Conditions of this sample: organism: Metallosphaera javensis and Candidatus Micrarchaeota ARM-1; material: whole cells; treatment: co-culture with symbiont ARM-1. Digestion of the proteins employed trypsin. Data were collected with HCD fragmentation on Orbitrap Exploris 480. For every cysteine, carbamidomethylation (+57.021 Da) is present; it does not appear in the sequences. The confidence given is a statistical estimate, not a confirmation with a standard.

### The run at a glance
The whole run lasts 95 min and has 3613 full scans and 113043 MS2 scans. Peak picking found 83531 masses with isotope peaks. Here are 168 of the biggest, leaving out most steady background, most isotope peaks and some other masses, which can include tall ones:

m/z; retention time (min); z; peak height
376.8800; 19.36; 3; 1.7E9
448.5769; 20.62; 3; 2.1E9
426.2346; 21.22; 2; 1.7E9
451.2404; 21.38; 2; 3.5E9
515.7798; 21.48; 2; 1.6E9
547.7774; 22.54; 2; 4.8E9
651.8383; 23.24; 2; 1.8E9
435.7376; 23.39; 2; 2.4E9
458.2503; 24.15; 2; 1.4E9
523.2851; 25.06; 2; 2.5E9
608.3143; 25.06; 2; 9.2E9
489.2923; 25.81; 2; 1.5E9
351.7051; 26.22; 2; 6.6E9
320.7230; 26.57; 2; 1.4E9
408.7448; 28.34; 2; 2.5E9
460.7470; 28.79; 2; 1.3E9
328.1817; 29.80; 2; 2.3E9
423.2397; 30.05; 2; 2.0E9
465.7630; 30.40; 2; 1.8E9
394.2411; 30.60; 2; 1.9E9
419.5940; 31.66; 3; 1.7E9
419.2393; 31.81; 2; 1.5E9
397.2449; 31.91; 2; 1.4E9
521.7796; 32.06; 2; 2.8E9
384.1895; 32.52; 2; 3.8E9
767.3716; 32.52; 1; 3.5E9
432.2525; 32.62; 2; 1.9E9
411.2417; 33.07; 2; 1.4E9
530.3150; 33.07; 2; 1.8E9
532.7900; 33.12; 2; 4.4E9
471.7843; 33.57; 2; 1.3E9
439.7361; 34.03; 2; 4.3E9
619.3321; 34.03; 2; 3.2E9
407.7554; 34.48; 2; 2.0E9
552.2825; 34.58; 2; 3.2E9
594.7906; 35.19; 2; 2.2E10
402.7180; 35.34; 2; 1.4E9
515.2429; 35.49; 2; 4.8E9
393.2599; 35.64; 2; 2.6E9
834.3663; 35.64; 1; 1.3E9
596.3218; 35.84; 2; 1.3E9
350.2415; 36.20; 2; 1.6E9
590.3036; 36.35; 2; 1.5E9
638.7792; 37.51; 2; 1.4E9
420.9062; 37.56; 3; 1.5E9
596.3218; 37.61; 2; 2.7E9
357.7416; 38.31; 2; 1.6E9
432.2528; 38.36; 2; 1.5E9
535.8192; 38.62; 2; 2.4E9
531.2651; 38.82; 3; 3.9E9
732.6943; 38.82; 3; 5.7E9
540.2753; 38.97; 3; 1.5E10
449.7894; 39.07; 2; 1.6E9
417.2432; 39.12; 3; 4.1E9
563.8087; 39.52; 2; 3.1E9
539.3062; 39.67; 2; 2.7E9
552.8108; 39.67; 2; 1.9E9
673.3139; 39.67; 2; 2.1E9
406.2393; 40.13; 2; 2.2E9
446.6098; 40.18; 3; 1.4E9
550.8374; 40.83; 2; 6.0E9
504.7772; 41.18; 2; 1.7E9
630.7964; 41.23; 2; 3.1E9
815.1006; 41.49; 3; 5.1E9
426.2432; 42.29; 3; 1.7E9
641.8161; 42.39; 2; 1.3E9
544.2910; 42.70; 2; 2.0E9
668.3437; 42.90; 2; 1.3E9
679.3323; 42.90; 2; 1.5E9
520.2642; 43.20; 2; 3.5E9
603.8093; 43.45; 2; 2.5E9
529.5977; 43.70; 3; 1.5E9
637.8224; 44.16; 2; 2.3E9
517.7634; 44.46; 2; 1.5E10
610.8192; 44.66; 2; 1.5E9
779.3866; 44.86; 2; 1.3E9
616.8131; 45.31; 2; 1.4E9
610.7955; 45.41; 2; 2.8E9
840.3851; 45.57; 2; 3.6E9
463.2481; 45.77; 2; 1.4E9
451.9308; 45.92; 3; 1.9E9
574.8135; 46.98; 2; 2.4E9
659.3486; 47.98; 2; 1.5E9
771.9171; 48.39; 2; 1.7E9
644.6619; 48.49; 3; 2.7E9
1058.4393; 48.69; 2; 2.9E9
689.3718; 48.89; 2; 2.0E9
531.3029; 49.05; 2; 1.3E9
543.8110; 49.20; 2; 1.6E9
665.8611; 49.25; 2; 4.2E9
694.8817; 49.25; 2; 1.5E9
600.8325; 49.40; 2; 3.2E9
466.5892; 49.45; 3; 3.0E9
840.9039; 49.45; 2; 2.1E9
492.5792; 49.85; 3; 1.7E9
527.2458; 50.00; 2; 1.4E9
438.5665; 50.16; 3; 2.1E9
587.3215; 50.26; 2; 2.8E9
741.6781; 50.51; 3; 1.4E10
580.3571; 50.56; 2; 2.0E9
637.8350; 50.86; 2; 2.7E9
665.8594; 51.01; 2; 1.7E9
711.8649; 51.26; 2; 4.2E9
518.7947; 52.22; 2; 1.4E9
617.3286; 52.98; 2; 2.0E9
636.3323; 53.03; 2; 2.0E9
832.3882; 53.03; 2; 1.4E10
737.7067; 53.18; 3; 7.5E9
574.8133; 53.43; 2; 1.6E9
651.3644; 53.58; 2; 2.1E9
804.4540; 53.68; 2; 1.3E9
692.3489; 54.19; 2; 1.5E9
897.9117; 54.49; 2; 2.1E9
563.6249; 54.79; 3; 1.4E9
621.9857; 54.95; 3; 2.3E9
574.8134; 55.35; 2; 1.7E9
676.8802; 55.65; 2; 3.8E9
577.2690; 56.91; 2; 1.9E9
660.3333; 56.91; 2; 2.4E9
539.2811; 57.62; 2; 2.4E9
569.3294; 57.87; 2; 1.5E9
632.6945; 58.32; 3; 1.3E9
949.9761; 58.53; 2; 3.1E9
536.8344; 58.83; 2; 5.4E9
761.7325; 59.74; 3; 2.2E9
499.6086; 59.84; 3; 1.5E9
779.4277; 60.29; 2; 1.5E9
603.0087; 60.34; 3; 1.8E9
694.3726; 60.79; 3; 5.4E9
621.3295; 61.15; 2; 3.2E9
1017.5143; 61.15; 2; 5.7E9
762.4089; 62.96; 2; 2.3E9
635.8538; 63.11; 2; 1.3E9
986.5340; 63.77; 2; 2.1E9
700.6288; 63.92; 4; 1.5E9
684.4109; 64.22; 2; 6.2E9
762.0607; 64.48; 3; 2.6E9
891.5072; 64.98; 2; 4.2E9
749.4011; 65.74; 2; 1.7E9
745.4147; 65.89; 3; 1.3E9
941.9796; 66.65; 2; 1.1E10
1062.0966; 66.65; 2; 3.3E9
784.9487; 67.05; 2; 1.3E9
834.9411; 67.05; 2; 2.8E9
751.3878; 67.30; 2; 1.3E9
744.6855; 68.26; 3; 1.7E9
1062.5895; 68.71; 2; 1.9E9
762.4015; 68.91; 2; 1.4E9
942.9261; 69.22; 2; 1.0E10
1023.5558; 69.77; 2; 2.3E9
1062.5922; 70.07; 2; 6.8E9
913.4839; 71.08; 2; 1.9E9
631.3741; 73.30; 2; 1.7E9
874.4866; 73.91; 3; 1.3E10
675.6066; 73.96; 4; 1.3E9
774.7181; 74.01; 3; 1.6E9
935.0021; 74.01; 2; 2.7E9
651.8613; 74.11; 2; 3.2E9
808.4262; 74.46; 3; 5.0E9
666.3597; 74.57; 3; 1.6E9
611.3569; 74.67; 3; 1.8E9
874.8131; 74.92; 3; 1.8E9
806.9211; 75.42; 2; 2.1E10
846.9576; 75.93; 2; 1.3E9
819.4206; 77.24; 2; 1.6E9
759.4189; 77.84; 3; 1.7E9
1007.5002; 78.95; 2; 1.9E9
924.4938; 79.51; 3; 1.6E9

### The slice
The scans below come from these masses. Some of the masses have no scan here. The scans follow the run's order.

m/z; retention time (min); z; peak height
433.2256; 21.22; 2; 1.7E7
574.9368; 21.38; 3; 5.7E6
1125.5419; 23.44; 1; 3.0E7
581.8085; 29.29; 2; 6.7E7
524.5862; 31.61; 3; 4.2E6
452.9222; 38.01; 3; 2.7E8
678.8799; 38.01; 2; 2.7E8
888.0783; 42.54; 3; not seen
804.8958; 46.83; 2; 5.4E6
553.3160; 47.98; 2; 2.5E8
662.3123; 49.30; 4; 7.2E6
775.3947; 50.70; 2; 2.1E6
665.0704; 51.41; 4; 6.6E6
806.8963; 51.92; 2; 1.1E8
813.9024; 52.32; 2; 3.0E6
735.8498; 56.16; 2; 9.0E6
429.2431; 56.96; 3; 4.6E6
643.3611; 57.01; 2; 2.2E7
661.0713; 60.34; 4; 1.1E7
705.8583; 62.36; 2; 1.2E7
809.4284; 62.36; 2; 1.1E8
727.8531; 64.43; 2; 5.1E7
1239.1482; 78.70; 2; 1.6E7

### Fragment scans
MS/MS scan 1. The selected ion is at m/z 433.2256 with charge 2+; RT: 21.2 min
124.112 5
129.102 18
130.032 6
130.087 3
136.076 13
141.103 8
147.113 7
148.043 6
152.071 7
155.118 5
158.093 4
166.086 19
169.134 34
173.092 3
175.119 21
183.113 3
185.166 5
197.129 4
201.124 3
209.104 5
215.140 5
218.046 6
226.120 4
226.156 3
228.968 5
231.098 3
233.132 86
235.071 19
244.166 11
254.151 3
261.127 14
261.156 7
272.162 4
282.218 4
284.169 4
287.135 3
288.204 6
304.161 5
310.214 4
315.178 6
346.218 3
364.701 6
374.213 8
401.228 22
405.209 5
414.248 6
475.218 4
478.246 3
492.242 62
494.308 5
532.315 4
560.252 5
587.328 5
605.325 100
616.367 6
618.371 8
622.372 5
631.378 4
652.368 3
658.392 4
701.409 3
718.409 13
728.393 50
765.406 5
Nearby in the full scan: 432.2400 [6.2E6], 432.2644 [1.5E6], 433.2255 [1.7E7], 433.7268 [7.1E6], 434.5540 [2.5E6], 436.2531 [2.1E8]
Possible sequences:
- M(ox)IISTER [almost certain]
Peak annotations: 158.093 [y1-17], 175.119 [y1], 183.113 [int IS-18], 197.129 [b2-64], 201.124 [int IS], 231.098 [int TE], 233.132 [a2], 261.127 [b2], 287.135 [y2-17], 304.161 [y2], 310.214 [b3-64], 346.218 [a3], 374.213 [b3], 401.228 [prec-64(2+)], 405.209 [y3], 475.218 [y4-17], 492.242 [y4], 605.325 [y5], 718.409 [y6]

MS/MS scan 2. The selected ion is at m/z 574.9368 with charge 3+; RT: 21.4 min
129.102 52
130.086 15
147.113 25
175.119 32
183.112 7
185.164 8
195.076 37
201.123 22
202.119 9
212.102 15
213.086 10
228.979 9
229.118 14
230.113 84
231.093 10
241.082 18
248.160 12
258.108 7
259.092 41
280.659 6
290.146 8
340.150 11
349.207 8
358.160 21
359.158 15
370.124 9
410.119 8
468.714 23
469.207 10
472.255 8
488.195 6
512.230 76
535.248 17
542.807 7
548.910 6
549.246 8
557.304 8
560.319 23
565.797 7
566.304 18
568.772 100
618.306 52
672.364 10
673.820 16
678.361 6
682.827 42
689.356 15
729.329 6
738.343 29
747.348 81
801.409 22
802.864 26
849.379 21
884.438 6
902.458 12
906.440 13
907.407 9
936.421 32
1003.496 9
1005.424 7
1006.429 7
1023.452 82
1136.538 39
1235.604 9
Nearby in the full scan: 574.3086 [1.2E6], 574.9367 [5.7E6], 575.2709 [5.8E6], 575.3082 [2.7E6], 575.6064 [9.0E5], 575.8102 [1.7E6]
Possible sequences: no reliable match

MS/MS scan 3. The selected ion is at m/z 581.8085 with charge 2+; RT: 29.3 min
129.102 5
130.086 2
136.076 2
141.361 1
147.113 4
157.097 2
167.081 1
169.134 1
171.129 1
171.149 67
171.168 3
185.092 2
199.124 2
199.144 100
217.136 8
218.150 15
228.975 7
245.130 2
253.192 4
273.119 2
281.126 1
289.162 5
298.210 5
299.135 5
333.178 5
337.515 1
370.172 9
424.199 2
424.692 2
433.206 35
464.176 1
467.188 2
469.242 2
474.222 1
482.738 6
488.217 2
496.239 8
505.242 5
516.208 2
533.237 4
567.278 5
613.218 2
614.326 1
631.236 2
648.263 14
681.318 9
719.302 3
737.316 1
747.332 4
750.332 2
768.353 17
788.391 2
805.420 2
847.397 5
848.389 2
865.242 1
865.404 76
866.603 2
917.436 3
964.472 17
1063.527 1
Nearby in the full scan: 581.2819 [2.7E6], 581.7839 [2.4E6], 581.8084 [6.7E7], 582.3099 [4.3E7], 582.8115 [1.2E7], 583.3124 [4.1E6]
Possible sequences:
- VVVPSNAYDAK [almost certain]
Peak annotations: 129.102 [y1-18], 130.086 [y1-17], 136.076 [Y immonium], 147.113 [y1], 157.097 [int PS-28], 167.081 [int PS-18], 171.149 [a2], 185.092 [int PS], 199.144 [b2], 218.150 [y2], 273.119 [int SNA], 281.126 [int PSN-18], 298.210 [b3], 299.135 [int PSN], 333.178 [y3], 370.172 [int PSNA], 424.199 [y8-18(2+)], 424.692 [y8-17(2+)], 433.206 [y8(2+)], 464.176 [int NAYD], 474.222 [y9-17(2+)], 482.738 [y9(2+)], 496.239 [y4], 533.237 [int PSNAY], 567.278 [y5], 648.263 [int PSNAYD], 681.318 [y6], 750.332 [y7-18], 768.353 [y7], 847.397 [y8-18], 865.404 [y8], 964.472 [y9]

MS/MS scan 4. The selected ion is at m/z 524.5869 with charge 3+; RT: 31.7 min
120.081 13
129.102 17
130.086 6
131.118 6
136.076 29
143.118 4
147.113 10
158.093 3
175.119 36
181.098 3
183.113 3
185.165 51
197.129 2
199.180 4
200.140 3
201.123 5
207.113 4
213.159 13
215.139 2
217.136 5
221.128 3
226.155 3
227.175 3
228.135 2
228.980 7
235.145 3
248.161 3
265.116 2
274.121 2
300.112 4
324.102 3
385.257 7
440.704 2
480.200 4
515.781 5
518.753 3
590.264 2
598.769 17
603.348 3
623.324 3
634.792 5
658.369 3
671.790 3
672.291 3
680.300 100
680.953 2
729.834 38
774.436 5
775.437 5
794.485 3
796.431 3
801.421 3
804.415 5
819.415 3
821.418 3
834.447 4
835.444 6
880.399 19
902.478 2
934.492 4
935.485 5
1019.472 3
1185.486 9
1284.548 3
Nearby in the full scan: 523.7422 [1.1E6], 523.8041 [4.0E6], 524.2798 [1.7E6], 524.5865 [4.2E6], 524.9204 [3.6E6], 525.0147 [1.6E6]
Possible sequences:
- IVYCRPCGYLDR [almost certain]
Peak annotations: 136.076 [Y immonium], 158.093 [y1-17], 175.119 [y1], 185.165 [a2], 213.159 [b2], 324.102 [int YC], 440.704 [y7(2+)], 480.200 [int YCR], 518.753 [y8(2+)], 598.769 [y9(2+)], 671.790 [y10-17(2+)], 672.291 [y10-17(2+) 13C], 680.300 [y10(2+)], 729.834 [y11(2+)], 880.399 [y7], 1019.472 [y8-17]

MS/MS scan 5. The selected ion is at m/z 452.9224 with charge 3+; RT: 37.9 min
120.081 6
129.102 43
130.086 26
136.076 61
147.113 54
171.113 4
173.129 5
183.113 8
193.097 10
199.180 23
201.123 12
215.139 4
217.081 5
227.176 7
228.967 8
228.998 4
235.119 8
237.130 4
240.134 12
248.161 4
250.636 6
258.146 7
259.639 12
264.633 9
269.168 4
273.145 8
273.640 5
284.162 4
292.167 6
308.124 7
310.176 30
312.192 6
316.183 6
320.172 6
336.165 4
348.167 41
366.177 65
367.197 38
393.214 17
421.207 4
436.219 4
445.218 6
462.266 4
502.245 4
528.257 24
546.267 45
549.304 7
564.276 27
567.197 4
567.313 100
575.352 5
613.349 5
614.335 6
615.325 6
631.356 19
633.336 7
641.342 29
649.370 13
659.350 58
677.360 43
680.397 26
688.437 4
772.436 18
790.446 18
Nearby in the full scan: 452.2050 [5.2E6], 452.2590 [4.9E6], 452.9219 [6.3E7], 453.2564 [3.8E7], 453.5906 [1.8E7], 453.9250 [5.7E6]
Possible sequences:
- EVHPTIIISGYK [almost certain]
Peak annotations: 129.102 [y1-18], 130.086 [y1-17], 136.076 [Y immonium], 147.113 [y1], 199.180 [int II-28], 201.123 [a2], 215.139 [int TI], 227.176 [int II], 235.119 [int HP], 240.134 [int ISG-18], 258.146 [int ISG], 273.640 [b5-18(2+)], 284.162 [y5(2+)], 292.167 [y2-18], 308.124 [int SGY], 310.176 [y2], 312.192 [int PTI], 336.165 [int HPT], 348.167 [b3-18], 366.177 [b3], 367.197 [y3], 421.207 [int ISGY], 436.219 [y4-18], 445.218 [b4-18], 546.267 [b5-18], 549.304 [y5-18], 564.276 [b5], 567.313 [y5], 649.370 [a6], 659.350 [b6-18], 677.360 [b6], 680.397 [y6], 772.436 [b7-18], 790.446 [b7]

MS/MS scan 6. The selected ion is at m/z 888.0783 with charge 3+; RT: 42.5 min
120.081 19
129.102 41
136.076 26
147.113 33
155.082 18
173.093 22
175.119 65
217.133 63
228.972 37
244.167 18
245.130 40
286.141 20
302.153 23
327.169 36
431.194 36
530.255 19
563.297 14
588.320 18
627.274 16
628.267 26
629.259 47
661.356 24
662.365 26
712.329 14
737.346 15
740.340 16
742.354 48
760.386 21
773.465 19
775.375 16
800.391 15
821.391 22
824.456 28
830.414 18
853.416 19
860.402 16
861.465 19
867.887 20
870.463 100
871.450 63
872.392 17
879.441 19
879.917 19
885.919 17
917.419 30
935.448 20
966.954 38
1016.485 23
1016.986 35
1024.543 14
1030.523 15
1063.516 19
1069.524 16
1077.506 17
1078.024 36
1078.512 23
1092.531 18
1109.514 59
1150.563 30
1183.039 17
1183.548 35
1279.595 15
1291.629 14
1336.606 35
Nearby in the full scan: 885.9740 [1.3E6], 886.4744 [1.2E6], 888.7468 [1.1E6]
Possible sequences:
- EAPFGEVVVNM(ox)HGESSDTYTLAHR [almost certain]
Peak annotations: 120.081 [F immonium], 136.076 [Y immonium], 173.093 [a2], 175.119 [y1], 286.141 [int GEV], 302.153 [int PFG], 431.194 [int PFGE], 712.329 [b7-18], 737.346 [y13(2+)], 821.391 [y22(3+)], 861.465 [y7], 867.887 [y15(2+)], 917.419 [y16(2+)], 966.954 [y17(2+)], 1016.485 [y18(2+)], 1016.986 [y18(2+) 13C], 1063.516 [y9], 1109.514 [y20(2+)], 1150.563 [y10], 1183.039 [y21(2+)], 1183.548 [y21(2+) 13C], 1279.595 [y11], 1336.606 [y12]

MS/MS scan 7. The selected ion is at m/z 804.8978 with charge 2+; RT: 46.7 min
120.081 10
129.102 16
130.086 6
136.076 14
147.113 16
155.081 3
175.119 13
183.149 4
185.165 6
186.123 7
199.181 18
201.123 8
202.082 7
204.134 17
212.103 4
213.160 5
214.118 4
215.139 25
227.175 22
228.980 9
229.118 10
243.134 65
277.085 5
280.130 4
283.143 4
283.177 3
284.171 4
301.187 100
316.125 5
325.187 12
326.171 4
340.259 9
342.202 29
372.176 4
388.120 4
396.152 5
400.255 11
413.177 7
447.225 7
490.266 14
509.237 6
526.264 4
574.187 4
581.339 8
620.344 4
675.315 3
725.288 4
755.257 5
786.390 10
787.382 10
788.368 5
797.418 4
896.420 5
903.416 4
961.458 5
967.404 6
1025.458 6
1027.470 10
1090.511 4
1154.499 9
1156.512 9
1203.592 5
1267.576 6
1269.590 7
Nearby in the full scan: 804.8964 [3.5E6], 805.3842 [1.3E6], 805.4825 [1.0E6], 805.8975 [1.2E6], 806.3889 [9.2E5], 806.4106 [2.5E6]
Possible sequences:
- IEVLEEM(ox)EGYVPGK [almost certain]
Peak annotations: 129.102 [y1-18], 130.086 [y1-17], 136.076 [Y immonium], 147.113 [y1], 155.081 [int PG], 185.165 [int VL-28], 186.123 [y2-18], 201.123 [int EV-28], 204.134 [y2], 213.160 [int VL], 215.139 [a2], 229.118 [int EV], 243.134 [b2], 277.085 [int EM(ox)], 283.177 [y3-18], 301.187 [y3], 342.202 [b3], 372.176 [int LEE], 400.255 [y4], 620.344 [y6], 675.315 [y12-17(2+)], 896.420 [y8], 961.458 [y9-64], 1025.458 [y9], 1090.511 [y10-64], 1154.499 [y10], 1203.592 [y11-64], 1267.576 [y11]

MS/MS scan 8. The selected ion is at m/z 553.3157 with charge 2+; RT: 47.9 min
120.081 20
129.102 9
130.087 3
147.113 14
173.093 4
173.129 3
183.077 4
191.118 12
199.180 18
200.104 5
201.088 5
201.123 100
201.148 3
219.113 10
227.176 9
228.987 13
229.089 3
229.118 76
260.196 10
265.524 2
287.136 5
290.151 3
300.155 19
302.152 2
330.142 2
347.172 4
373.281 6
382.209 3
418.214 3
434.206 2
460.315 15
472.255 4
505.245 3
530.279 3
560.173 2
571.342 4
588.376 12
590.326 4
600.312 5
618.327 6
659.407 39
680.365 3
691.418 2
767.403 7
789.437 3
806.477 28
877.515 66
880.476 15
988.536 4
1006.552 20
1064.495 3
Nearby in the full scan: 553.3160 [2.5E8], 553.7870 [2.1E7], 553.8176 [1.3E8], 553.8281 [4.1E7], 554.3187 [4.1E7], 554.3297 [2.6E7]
Possible sequences:
- VEAFAQSLLK [almost certain]
Peak annotations: 120.081 [F immonium], 129.102 [y1-18], 130.087 [y1-17], 147.113 [y1], 173.093 [int EA-28], 183.077 [int EA-18], 191.118 [int AF-28], 199.180 [int LL-28], 200.104 [int AQ], 201.088 [int EA], 201.123 [a2], 219.113 [int AF], 227.176 [int LL], 229.118 [b2], 260.196 [y2], 287.136 [int AQS], 290.151 [int AFA], 300.155 [b3], 347.172 [int FAQ], 373.281 [y3], 434.206 [int FAQS], 460.315 [y4], 571.342 [y5-17], 588.376 [y5], 659.407 [y6], 806.477 [y7], 877.515 [y8], 988.536 [y9-18], 1006.552 [y9]

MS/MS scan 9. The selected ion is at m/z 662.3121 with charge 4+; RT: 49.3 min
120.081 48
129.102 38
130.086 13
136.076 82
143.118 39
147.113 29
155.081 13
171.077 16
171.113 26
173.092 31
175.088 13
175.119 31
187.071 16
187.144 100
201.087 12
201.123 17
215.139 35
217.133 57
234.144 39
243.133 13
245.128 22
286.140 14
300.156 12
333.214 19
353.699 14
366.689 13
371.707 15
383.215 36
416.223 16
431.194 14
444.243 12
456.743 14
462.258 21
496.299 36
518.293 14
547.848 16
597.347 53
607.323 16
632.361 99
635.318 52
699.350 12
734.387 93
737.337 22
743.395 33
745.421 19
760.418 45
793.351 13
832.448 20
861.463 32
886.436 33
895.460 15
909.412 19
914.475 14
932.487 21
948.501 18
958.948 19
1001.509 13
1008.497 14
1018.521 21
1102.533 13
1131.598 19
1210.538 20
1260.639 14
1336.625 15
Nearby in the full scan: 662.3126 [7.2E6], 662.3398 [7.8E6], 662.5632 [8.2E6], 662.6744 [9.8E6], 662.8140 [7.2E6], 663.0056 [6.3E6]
Compared with scan 6, this peptide measures about 15.99 Da lighter. Recurring here: scan 6's y1, y7, y12 and y13(2+). Shifted by that mass, divided by the ion's charge: that scan's y16(2+) to 909.412, y17(2+) to 958.948, y18(2+) to 1008.497.
Possible sequences:
- EAPFGEVVVNMHGESSDTYTLAHR [almost certain]
Peak annotations: 120.081 [F immonium], 136.076 [Y immonium], 173.092 [a2], 175.119 [y1], 201.087 [b2], 286.140 [int GEV], 371.707 [y6-18(2+)], 383.215 [y3], 431.194 [int PFGE], 496.299 [y4], 597.347 [y5], 737.337 [y13(2+)], 760.418 [y6], 861.463 [y7], 909.412 [y16(2+)], 958.948 [y17(2+)], 1008.497 [y18(2+)], 1336.625 [y12]

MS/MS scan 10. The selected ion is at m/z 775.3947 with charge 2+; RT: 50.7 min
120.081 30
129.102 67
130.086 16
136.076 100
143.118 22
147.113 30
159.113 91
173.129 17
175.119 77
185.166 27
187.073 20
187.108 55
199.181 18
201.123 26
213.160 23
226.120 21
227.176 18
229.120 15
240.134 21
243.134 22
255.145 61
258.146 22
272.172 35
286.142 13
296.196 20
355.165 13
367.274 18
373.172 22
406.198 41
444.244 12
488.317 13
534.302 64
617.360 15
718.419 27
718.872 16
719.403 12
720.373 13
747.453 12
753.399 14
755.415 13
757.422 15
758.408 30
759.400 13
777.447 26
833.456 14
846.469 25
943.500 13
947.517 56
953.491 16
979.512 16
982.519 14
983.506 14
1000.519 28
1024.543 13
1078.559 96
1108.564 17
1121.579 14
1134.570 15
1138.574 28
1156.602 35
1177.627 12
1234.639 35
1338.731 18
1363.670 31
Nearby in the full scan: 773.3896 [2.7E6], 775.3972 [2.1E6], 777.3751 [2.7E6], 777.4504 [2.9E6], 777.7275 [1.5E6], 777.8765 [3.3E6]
Possible sequences:
- SVEGVMTQTETVLR [almost certain]
Peak annotations: 159.113 [a2], 175.119 [y1], 187.108 [b2], 286.142 [int VEG], 355.165 [b4-18], 373.172 [b4], 488.317 [y4], 617.360 [y5], 846.469 [y7], 947.517 [y8], 1078.559 [y9], 1177.627 [y10], 1234.639 [y11]

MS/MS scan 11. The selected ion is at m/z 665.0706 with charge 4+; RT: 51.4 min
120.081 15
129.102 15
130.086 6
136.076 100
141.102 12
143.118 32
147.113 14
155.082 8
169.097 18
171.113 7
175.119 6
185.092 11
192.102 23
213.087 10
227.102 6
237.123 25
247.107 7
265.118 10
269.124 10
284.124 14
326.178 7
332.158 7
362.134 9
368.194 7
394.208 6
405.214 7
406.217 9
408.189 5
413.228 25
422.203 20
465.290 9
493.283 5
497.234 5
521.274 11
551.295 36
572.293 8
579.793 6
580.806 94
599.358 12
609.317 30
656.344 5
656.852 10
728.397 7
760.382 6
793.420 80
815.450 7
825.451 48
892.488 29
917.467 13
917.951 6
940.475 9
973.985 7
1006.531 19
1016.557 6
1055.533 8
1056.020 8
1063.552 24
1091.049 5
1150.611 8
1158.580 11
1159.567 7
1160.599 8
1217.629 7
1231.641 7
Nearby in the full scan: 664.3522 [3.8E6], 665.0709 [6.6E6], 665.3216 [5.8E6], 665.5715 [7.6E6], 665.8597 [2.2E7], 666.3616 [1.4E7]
Possible sequences:
- YTDPAYLAQHAM(ox)EPLDPEFYK(me)K [less likely]
Peak annotations: 120.081 [F immonium], 129.102 [y1-18], 130.086 [y1-17], 136.076 [Y immonium], 147.113 [y1], 237.123 [a2], 247.107 [b2-18], 265.118 [b2], 284.124 [int DPA], 332.158 [int PAY], 362.134 [b3-18], 413.228 [y6(2+)], 599.358 [y4], 728.397 [y5], 825.451 [y6], 940.475 [y7], 973.985 [y16(2+)], 1150.611 [y9]

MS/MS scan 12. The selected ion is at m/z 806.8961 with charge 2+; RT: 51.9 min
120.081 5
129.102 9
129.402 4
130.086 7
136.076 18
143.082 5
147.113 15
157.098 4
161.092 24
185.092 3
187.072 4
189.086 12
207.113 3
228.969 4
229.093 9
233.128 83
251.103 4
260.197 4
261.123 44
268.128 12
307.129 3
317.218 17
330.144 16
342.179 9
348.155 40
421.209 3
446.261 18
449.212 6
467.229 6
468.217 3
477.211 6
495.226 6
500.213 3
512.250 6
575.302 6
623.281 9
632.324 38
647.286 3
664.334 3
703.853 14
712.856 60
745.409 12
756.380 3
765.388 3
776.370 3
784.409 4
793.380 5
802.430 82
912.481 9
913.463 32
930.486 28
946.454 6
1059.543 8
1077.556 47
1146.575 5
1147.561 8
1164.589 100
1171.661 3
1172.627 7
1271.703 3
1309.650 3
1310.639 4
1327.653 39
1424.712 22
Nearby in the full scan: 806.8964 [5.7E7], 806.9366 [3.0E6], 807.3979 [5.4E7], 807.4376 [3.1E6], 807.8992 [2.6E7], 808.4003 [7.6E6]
Possible sequences:
- TSPYSFQGLGEEGLK [almost certain]
Peak annotations: 120.081 [F immonium], 129.102 [y1-18], 130.086 [y1-17], 136.076 [Y immonium], 147.113 [y1], 157.098 [int SP-28], 161.092 [a2], 185.092 [int SP], 187.072 [int GE], 189.086 [b2], 233.128 [int PY-28], 251.103 [int YS], 260.197 [y2], 261.123 [int PY], 268.128 [b3-18], 317.218 [y3], 330.144 [int SPY-18], 348.155 [int SPY], 446.261 [y4], 495.226 [int PYSF], 575.302 [y5], 623.281 [int PYSFQ], 632.324 [y6], 664.334 [y12(2+)], 703.853 [y13-18(2+)], 712.856 [y13(2+)], 745.409 [y7], 756.380 [y14(2+)], 802.430 [y8], 912.481 [y9-18], 913.463 [y9-17], 930.486 [y9], 1059.543 [y10-18], 1077.556 [y10], 1146.575 [y11-18], 1147.561 [y11-17], 1164.589 [y11], 1309.650 [y12-18], 1310.639 [y12-17], 1327.653 [y12], 1424.712 [y13]

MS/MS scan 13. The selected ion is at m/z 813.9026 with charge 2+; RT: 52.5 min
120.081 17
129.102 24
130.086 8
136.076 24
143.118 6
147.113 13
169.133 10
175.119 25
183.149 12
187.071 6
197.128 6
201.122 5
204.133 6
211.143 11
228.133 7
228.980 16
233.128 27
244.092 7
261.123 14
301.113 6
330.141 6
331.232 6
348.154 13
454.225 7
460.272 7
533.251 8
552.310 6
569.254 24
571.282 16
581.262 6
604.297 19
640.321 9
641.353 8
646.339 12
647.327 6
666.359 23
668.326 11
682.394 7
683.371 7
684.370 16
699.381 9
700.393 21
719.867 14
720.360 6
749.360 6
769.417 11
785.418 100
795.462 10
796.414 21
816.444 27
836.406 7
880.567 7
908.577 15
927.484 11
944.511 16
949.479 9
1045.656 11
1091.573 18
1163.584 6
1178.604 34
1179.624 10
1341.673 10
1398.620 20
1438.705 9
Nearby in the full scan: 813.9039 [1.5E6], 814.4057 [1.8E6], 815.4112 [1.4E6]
Possible sequences:
- TSPYSFQGLGEE(me)GLK [about even]
Peak annotations: 120.081 [F immonium], 129.102 [y1-18], 130.086 [y1-17], 136.076 [Y immonium], 147.113 [y1], 228.133 [int GLG], 348.154 [int SPY], 460.272 [y4], 646.339 [y6], 719.867 [y13(2+)], 816.444 [y8], 927.484 [y9-17], 944.511 [y9], 1091.573 [y10], 1178.604 [y11], 1341.673 [y12], 1438.705 [y13]

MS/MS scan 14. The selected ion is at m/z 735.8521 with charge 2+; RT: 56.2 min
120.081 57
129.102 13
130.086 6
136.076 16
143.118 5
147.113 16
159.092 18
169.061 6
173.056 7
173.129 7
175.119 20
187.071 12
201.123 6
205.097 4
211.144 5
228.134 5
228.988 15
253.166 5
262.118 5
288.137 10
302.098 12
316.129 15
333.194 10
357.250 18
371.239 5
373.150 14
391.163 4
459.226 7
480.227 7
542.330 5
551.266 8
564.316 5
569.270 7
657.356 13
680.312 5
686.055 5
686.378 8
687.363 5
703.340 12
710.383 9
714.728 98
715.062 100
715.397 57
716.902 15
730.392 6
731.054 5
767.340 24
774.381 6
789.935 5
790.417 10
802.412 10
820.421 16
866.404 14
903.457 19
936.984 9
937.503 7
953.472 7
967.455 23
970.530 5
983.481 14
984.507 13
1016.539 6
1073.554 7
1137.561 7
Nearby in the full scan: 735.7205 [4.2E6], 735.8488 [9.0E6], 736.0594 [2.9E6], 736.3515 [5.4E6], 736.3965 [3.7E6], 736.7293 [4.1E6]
Possible sequences:
- EGFGLTVSEAM(ox)WK [almost certain]
Peak annotations: 120.081 [F immonium], 129.102 [y1-18], 130.086 [y1-17], 147.113 [y1], 159.092 [W immonium], 169.061 [b2-18], 187.071 [b2], 262.118 [int GFG], 316.129 [b3-18], 333.194 [y2], 373.150 [b4-18], 391.163 [b4], 480.227 [y3], 551.266 [y4], 680.312 [y5], 703.340 [y6-64], 767.340 [y6], 802.412 [y7-64], 866.404 [y7], 903.457 [y8-64], 967.455 [y8], 1016.539 [y9-64], 1137.561 [y10]

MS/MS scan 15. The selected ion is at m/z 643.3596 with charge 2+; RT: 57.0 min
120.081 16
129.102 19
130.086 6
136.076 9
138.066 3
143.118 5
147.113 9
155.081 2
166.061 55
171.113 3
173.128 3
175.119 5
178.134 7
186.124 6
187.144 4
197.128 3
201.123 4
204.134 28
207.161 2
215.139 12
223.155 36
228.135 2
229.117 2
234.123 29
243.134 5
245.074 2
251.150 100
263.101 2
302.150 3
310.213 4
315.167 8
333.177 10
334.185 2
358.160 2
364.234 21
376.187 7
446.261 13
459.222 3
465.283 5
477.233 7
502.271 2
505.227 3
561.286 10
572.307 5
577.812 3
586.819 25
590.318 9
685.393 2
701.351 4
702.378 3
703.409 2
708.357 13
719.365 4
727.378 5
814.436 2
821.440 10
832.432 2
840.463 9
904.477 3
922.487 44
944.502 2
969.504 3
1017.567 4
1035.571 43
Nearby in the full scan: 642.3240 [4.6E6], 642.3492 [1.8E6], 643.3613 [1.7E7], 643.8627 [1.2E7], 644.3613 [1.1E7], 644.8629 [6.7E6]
Possible sequences:
- IHITLFDLEGK [almost certain]
Peak annotations: 120.081 [F immonium], 129.102 [y1-18], 130.086 [y1-17], 147.113 [y1], 186.124 [y2-18], 187.144 [int IT-28], 197.128 [int IT-18], 201.123 [int DL-28], 204.134 [y2], 215.139 [int IT], 223.155 [a2], 229.117 [int DL], 243.134 [int LE], 251.150 [b2], 263.101 [int FD], 315.167 [y3-18], 333.177 [y3], 358.160 [int DLE], 364.234 [b3], 376.187 [int LFD], 446.261 [y4], 465.283 [b4], 477.233 [int TLFD], 505.227 [int FDLE], 561.286 [y5], 577.812 [y10-18(2+)], 586.819 [y10(2+)], 708.357 [y6], 821.440 [y7], 840.463 [b7], 904.477 [y8-18], 922.487 [y8], 1017.567 [y9-18], 1035.571 [y9]

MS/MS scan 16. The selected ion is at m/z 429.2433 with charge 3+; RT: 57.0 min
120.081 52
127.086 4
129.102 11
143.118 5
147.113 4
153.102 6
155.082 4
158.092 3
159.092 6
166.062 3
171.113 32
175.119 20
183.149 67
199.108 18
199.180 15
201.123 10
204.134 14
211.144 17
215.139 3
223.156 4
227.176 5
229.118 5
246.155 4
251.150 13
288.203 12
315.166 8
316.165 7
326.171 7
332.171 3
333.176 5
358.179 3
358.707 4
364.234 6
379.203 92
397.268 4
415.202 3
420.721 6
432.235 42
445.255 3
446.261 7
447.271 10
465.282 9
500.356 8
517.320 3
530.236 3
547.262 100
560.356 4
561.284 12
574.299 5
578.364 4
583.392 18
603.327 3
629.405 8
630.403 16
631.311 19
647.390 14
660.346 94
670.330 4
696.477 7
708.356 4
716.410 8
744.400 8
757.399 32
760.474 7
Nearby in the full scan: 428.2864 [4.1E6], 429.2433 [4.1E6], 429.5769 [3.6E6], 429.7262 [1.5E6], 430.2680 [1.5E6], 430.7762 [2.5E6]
Same neutral mass as scan 15, in a different charge state and at about the same time. Shared peaks include that scan's b3, b4, y1, y2, y3, y4, y5 and y6.
Possible sequences:
- IHITLFDLEGK [almost certain]
Peak annotations: 120.081 [F immonium], 129.102 [y1-18], 147.113 [y1], 204.134 [y2], 223.156 [a2], 251.150 [b2], 315.166 [y3-18], 333.176 [y3], 364.234 [b3], 446.261 [y4], 447.271 [b4-18], 465.282 [b4], 560.356 [b5-18], 561.284 [y5], 578.364 [b5], 708.356 [y6]

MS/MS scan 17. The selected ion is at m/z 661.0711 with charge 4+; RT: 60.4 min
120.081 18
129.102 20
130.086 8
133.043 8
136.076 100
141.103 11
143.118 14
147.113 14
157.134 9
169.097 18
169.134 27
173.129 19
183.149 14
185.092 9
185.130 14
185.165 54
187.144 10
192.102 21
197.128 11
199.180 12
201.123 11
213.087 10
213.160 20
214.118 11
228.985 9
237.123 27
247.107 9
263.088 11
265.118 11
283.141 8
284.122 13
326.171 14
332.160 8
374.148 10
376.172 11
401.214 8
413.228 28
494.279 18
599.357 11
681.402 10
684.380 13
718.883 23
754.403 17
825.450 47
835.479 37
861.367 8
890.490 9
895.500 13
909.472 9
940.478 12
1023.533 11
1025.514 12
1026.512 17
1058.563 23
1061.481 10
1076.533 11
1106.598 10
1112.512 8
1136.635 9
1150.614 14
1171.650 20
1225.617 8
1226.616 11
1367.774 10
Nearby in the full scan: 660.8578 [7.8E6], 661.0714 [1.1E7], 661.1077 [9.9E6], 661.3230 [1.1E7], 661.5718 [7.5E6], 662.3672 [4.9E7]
Possible sequences:
- YTDPAYLAQHAMEPLDPEFYK(me)K [less likely]
Peak annotations: 120.081 [F immonium], 129.102 [y1-18], 130.086 [y1-17], 136.076 [Y immonium], 147.113 [y1], 237.123 [a2], 247.107 [b2-18], 265.118 [b2], 284.122 [int DPA], 326.171 [int PLD], 332.160 [int PAY], 413.228 [y6(2+)], 599.357 [y4], 825.450 [y6], 940.478 [y7], 1150.614 [y9]

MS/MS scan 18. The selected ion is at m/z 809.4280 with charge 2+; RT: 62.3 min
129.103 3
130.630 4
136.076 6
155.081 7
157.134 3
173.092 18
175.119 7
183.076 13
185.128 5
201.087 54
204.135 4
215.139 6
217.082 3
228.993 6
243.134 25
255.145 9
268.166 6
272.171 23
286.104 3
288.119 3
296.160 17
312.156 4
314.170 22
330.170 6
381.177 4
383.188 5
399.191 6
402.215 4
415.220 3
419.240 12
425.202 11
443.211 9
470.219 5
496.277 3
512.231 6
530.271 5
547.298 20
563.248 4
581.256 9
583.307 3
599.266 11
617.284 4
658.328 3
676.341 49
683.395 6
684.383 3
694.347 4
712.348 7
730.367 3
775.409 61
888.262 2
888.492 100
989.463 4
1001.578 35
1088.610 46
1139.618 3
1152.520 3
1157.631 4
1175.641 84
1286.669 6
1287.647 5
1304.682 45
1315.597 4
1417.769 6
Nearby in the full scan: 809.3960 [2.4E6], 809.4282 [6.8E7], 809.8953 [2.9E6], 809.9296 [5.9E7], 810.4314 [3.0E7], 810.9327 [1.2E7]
Possible sequences:
- EALESSILVEQFPR [almost certain]
Peak annotations: 157.134 [int AL-28], 173.092 [a2], 175.119 [y1], 183.076 [b2-18], 185.128 [int AL], 201.087 [b2], 215.139 [int LE-28], 217.082 [int ES], 243.134 [int LE], 255.145 [y2-17], 272.171 [y2], 296.160 [b3-18], 314.170 [b3], 402.215 [y3-17], 415.220 [a4], 419.240 [y3], 425.202 [b4-18], 443.211 [b4], 512.231 [b5-18], 530.271 [y4-17], 547.298 [y4], 599.266 [b6-18], 658.328 [y5-18], 676.341 [y5], 712.348 [b7-18], 730.367 [b7], 775.409 [y6], 888.492 [y7], 1001.578 [y8], 1088.610 [y9], 1157.631 [y10-18], 1175.641 [y10], 1286.669 [y11-18], 1287.647 [y11-17], 1304.682 [y11], 1417.769 [y12]

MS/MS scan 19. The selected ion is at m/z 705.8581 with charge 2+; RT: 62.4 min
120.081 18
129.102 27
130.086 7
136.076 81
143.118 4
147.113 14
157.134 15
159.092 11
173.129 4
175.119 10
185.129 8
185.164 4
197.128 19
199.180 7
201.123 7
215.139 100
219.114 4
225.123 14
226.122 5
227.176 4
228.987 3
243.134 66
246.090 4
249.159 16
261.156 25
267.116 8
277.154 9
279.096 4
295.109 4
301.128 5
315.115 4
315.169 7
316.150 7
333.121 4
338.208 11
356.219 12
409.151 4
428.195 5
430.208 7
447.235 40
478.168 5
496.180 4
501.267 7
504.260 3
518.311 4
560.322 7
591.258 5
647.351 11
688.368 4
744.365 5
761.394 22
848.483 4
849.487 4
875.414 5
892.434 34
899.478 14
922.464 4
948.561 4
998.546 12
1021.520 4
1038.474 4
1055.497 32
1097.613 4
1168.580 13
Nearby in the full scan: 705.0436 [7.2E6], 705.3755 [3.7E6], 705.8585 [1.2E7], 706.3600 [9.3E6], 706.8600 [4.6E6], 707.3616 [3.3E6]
Possible sequences:
- ELLFM(ox)NSIWNK [almost certain]
Peak annotations: 120.081 [F immonium], 129.102 [y1-18], 130.086 [y1-17], 147.113 [y1], 159.092 [W immonium], 173.129 [int SI-28], 199.180 [int LL-28], 201.123 [int SI], 215.139 [a2], 225.123 [b2-18], 227.176 [int LL], 243.134 [b2], 261.156 [y2], 267.116 [int FM(ox)-28], 295.109 [int FM(ox)], 301.128 [int WN], 315.169 [int NSI], 338.208 [b3-18], 356.219 [b3], 409.151 [int FM(ox)N], 430.208 [y3-17], 447.235 [y3], 560.322 [y4], 647.351 [y5], 744.365 [y6-17], 761.394 [y6], 1038.474 [y8-17], 1055.497 [y8], 1168.580 [y9]

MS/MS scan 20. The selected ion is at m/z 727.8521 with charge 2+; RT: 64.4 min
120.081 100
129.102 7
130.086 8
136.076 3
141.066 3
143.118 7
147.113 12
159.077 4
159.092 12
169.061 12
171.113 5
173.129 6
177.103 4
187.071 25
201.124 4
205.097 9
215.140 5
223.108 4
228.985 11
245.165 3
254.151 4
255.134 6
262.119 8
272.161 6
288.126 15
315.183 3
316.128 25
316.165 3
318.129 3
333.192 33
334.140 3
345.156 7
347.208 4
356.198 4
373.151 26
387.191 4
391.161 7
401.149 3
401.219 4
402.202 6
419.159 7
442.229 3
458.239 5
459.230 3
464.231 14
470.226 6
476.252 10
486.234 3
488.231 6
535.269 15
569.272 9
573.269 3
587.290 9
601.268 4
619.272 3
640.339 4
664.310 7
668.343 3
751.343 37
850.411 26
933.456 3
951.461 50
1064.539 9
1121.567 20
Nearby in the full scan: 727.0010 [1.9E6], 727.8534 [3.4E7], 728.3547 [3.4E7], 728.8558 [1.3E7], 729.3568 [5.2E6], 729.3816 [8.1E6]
Relative to scan 14, the neutral mass is about 16.00 Da lighter. Recurring here: that scan's b2, b4, y1 and y2. Moved by the same mass: that scan's y3 to 464.231, y4 to 535.269, y5 to 664.310, y6 to 751.343, y7 to 850.411.
Possible sequences:
- EGFGLTVSEAMWK [almost certain]
Peak annotations: 120.081 [F immonium], 129.102 [y1-18], 130.086 [y1-17], 143.118 [int GL-28], 147.113 [y1], 159.077 [a2], 159.092 [W immonium], 169.061 [b2-18], 171.113 [int GL], 173.129 [int TV-28], 177.103 [int GF-28], 187.071 [b2], 201.124 [int TV], 205.097 [int GF], 215.140 [int LT], 254.151 [int GLT-18], 262.119 [int GFG], 272.161 [int GLT], 315.183 [y2-18], 316.128 [b3-18], 316.165 [y2-17], 318.129 [int MW], 333.192 [y2], 334.140 [b3], 373.151 [b4-18], 391.161 [b4], 419.159 [int SEAM], 464.231 [y3], 486.234 [b5-18], 535.269 [y4], 664.310 [y5], 751.343 [y6], 850.411 [y7], 933.456 [y8-18], 951.461 [y8], 1064.539 [y9], 1121.567 [y10]

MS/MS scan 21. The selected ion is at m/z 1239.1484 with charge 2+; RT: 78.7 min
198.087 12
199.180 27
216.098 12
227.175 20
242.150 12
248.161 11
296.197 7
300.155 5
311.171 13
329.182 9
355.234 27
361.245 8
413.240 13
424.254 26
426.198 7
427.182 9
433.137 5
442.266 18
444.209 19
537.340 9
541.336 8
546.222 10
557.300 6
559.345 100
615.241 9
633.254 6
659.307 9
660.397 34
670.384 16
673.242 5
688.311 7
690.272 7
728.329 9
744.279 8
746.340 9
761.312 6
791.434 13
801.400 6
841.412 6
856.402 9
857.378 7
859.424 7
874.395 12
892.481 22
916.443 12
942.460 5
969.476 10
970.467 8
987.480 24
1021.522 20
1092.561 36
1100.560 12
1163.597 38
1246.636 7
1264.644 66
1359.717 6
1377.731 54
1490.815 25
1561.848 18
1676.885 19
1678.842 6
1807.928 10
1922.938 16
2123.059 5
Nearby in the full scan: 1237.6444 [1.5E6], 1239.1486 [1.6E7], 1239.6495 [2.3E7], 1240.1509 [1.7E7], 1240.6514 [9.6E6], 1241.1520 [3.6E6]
Possible sequences: no confident match

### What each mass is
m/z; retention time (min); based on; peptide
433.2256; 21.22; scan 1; M(ox)IISTER
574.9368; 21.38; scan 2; unknown
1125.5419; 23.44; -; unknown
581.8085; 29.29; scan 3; VVVPSNAYDAK
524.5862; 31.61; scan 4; IVYCRPCGYLDR
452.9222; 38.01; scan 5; EVHPTIIISGYK
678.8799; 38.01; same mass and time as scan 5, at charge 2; EVHPTIIISGYK
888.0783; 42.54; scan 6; EAPFGEVVVNM(ox)HGESSDTYTLAHR
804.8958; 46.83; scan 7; IEVLEEM(ox)EGYVPGK
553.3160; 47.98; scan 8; VEAFAQSLLK
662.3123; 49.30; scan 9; EAPFGEVVVNMHGESSDTYTLAHR
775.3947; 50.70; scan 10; SVEGVMTQTETVLR
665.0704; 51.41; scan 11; YTDPAYLAQHAM(ox)EPLDPEFYK(me)K (only a guess)
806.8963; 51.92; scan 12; TSPYSFQGLGEEGLK
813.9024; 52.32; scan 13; TSPYSFQGLGEE(me)GLK (only a guess)
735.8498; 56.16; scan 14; EGFGLTVSEAM(ox)WK
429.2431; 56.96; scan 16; IHITLFDLEGK
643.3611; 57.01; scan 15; IHITLFDLEGK
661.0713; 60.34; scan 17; YTDPAYLAQHAMEPLDPEFYK(me)K (only a guess)
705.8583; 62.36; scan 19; ELLFM(ox)NSIWNK
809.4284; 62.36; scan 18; EALESSILVEQFPR
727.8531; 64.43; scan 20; EGFGLTVSEAMWK
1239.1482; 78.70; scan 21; unknown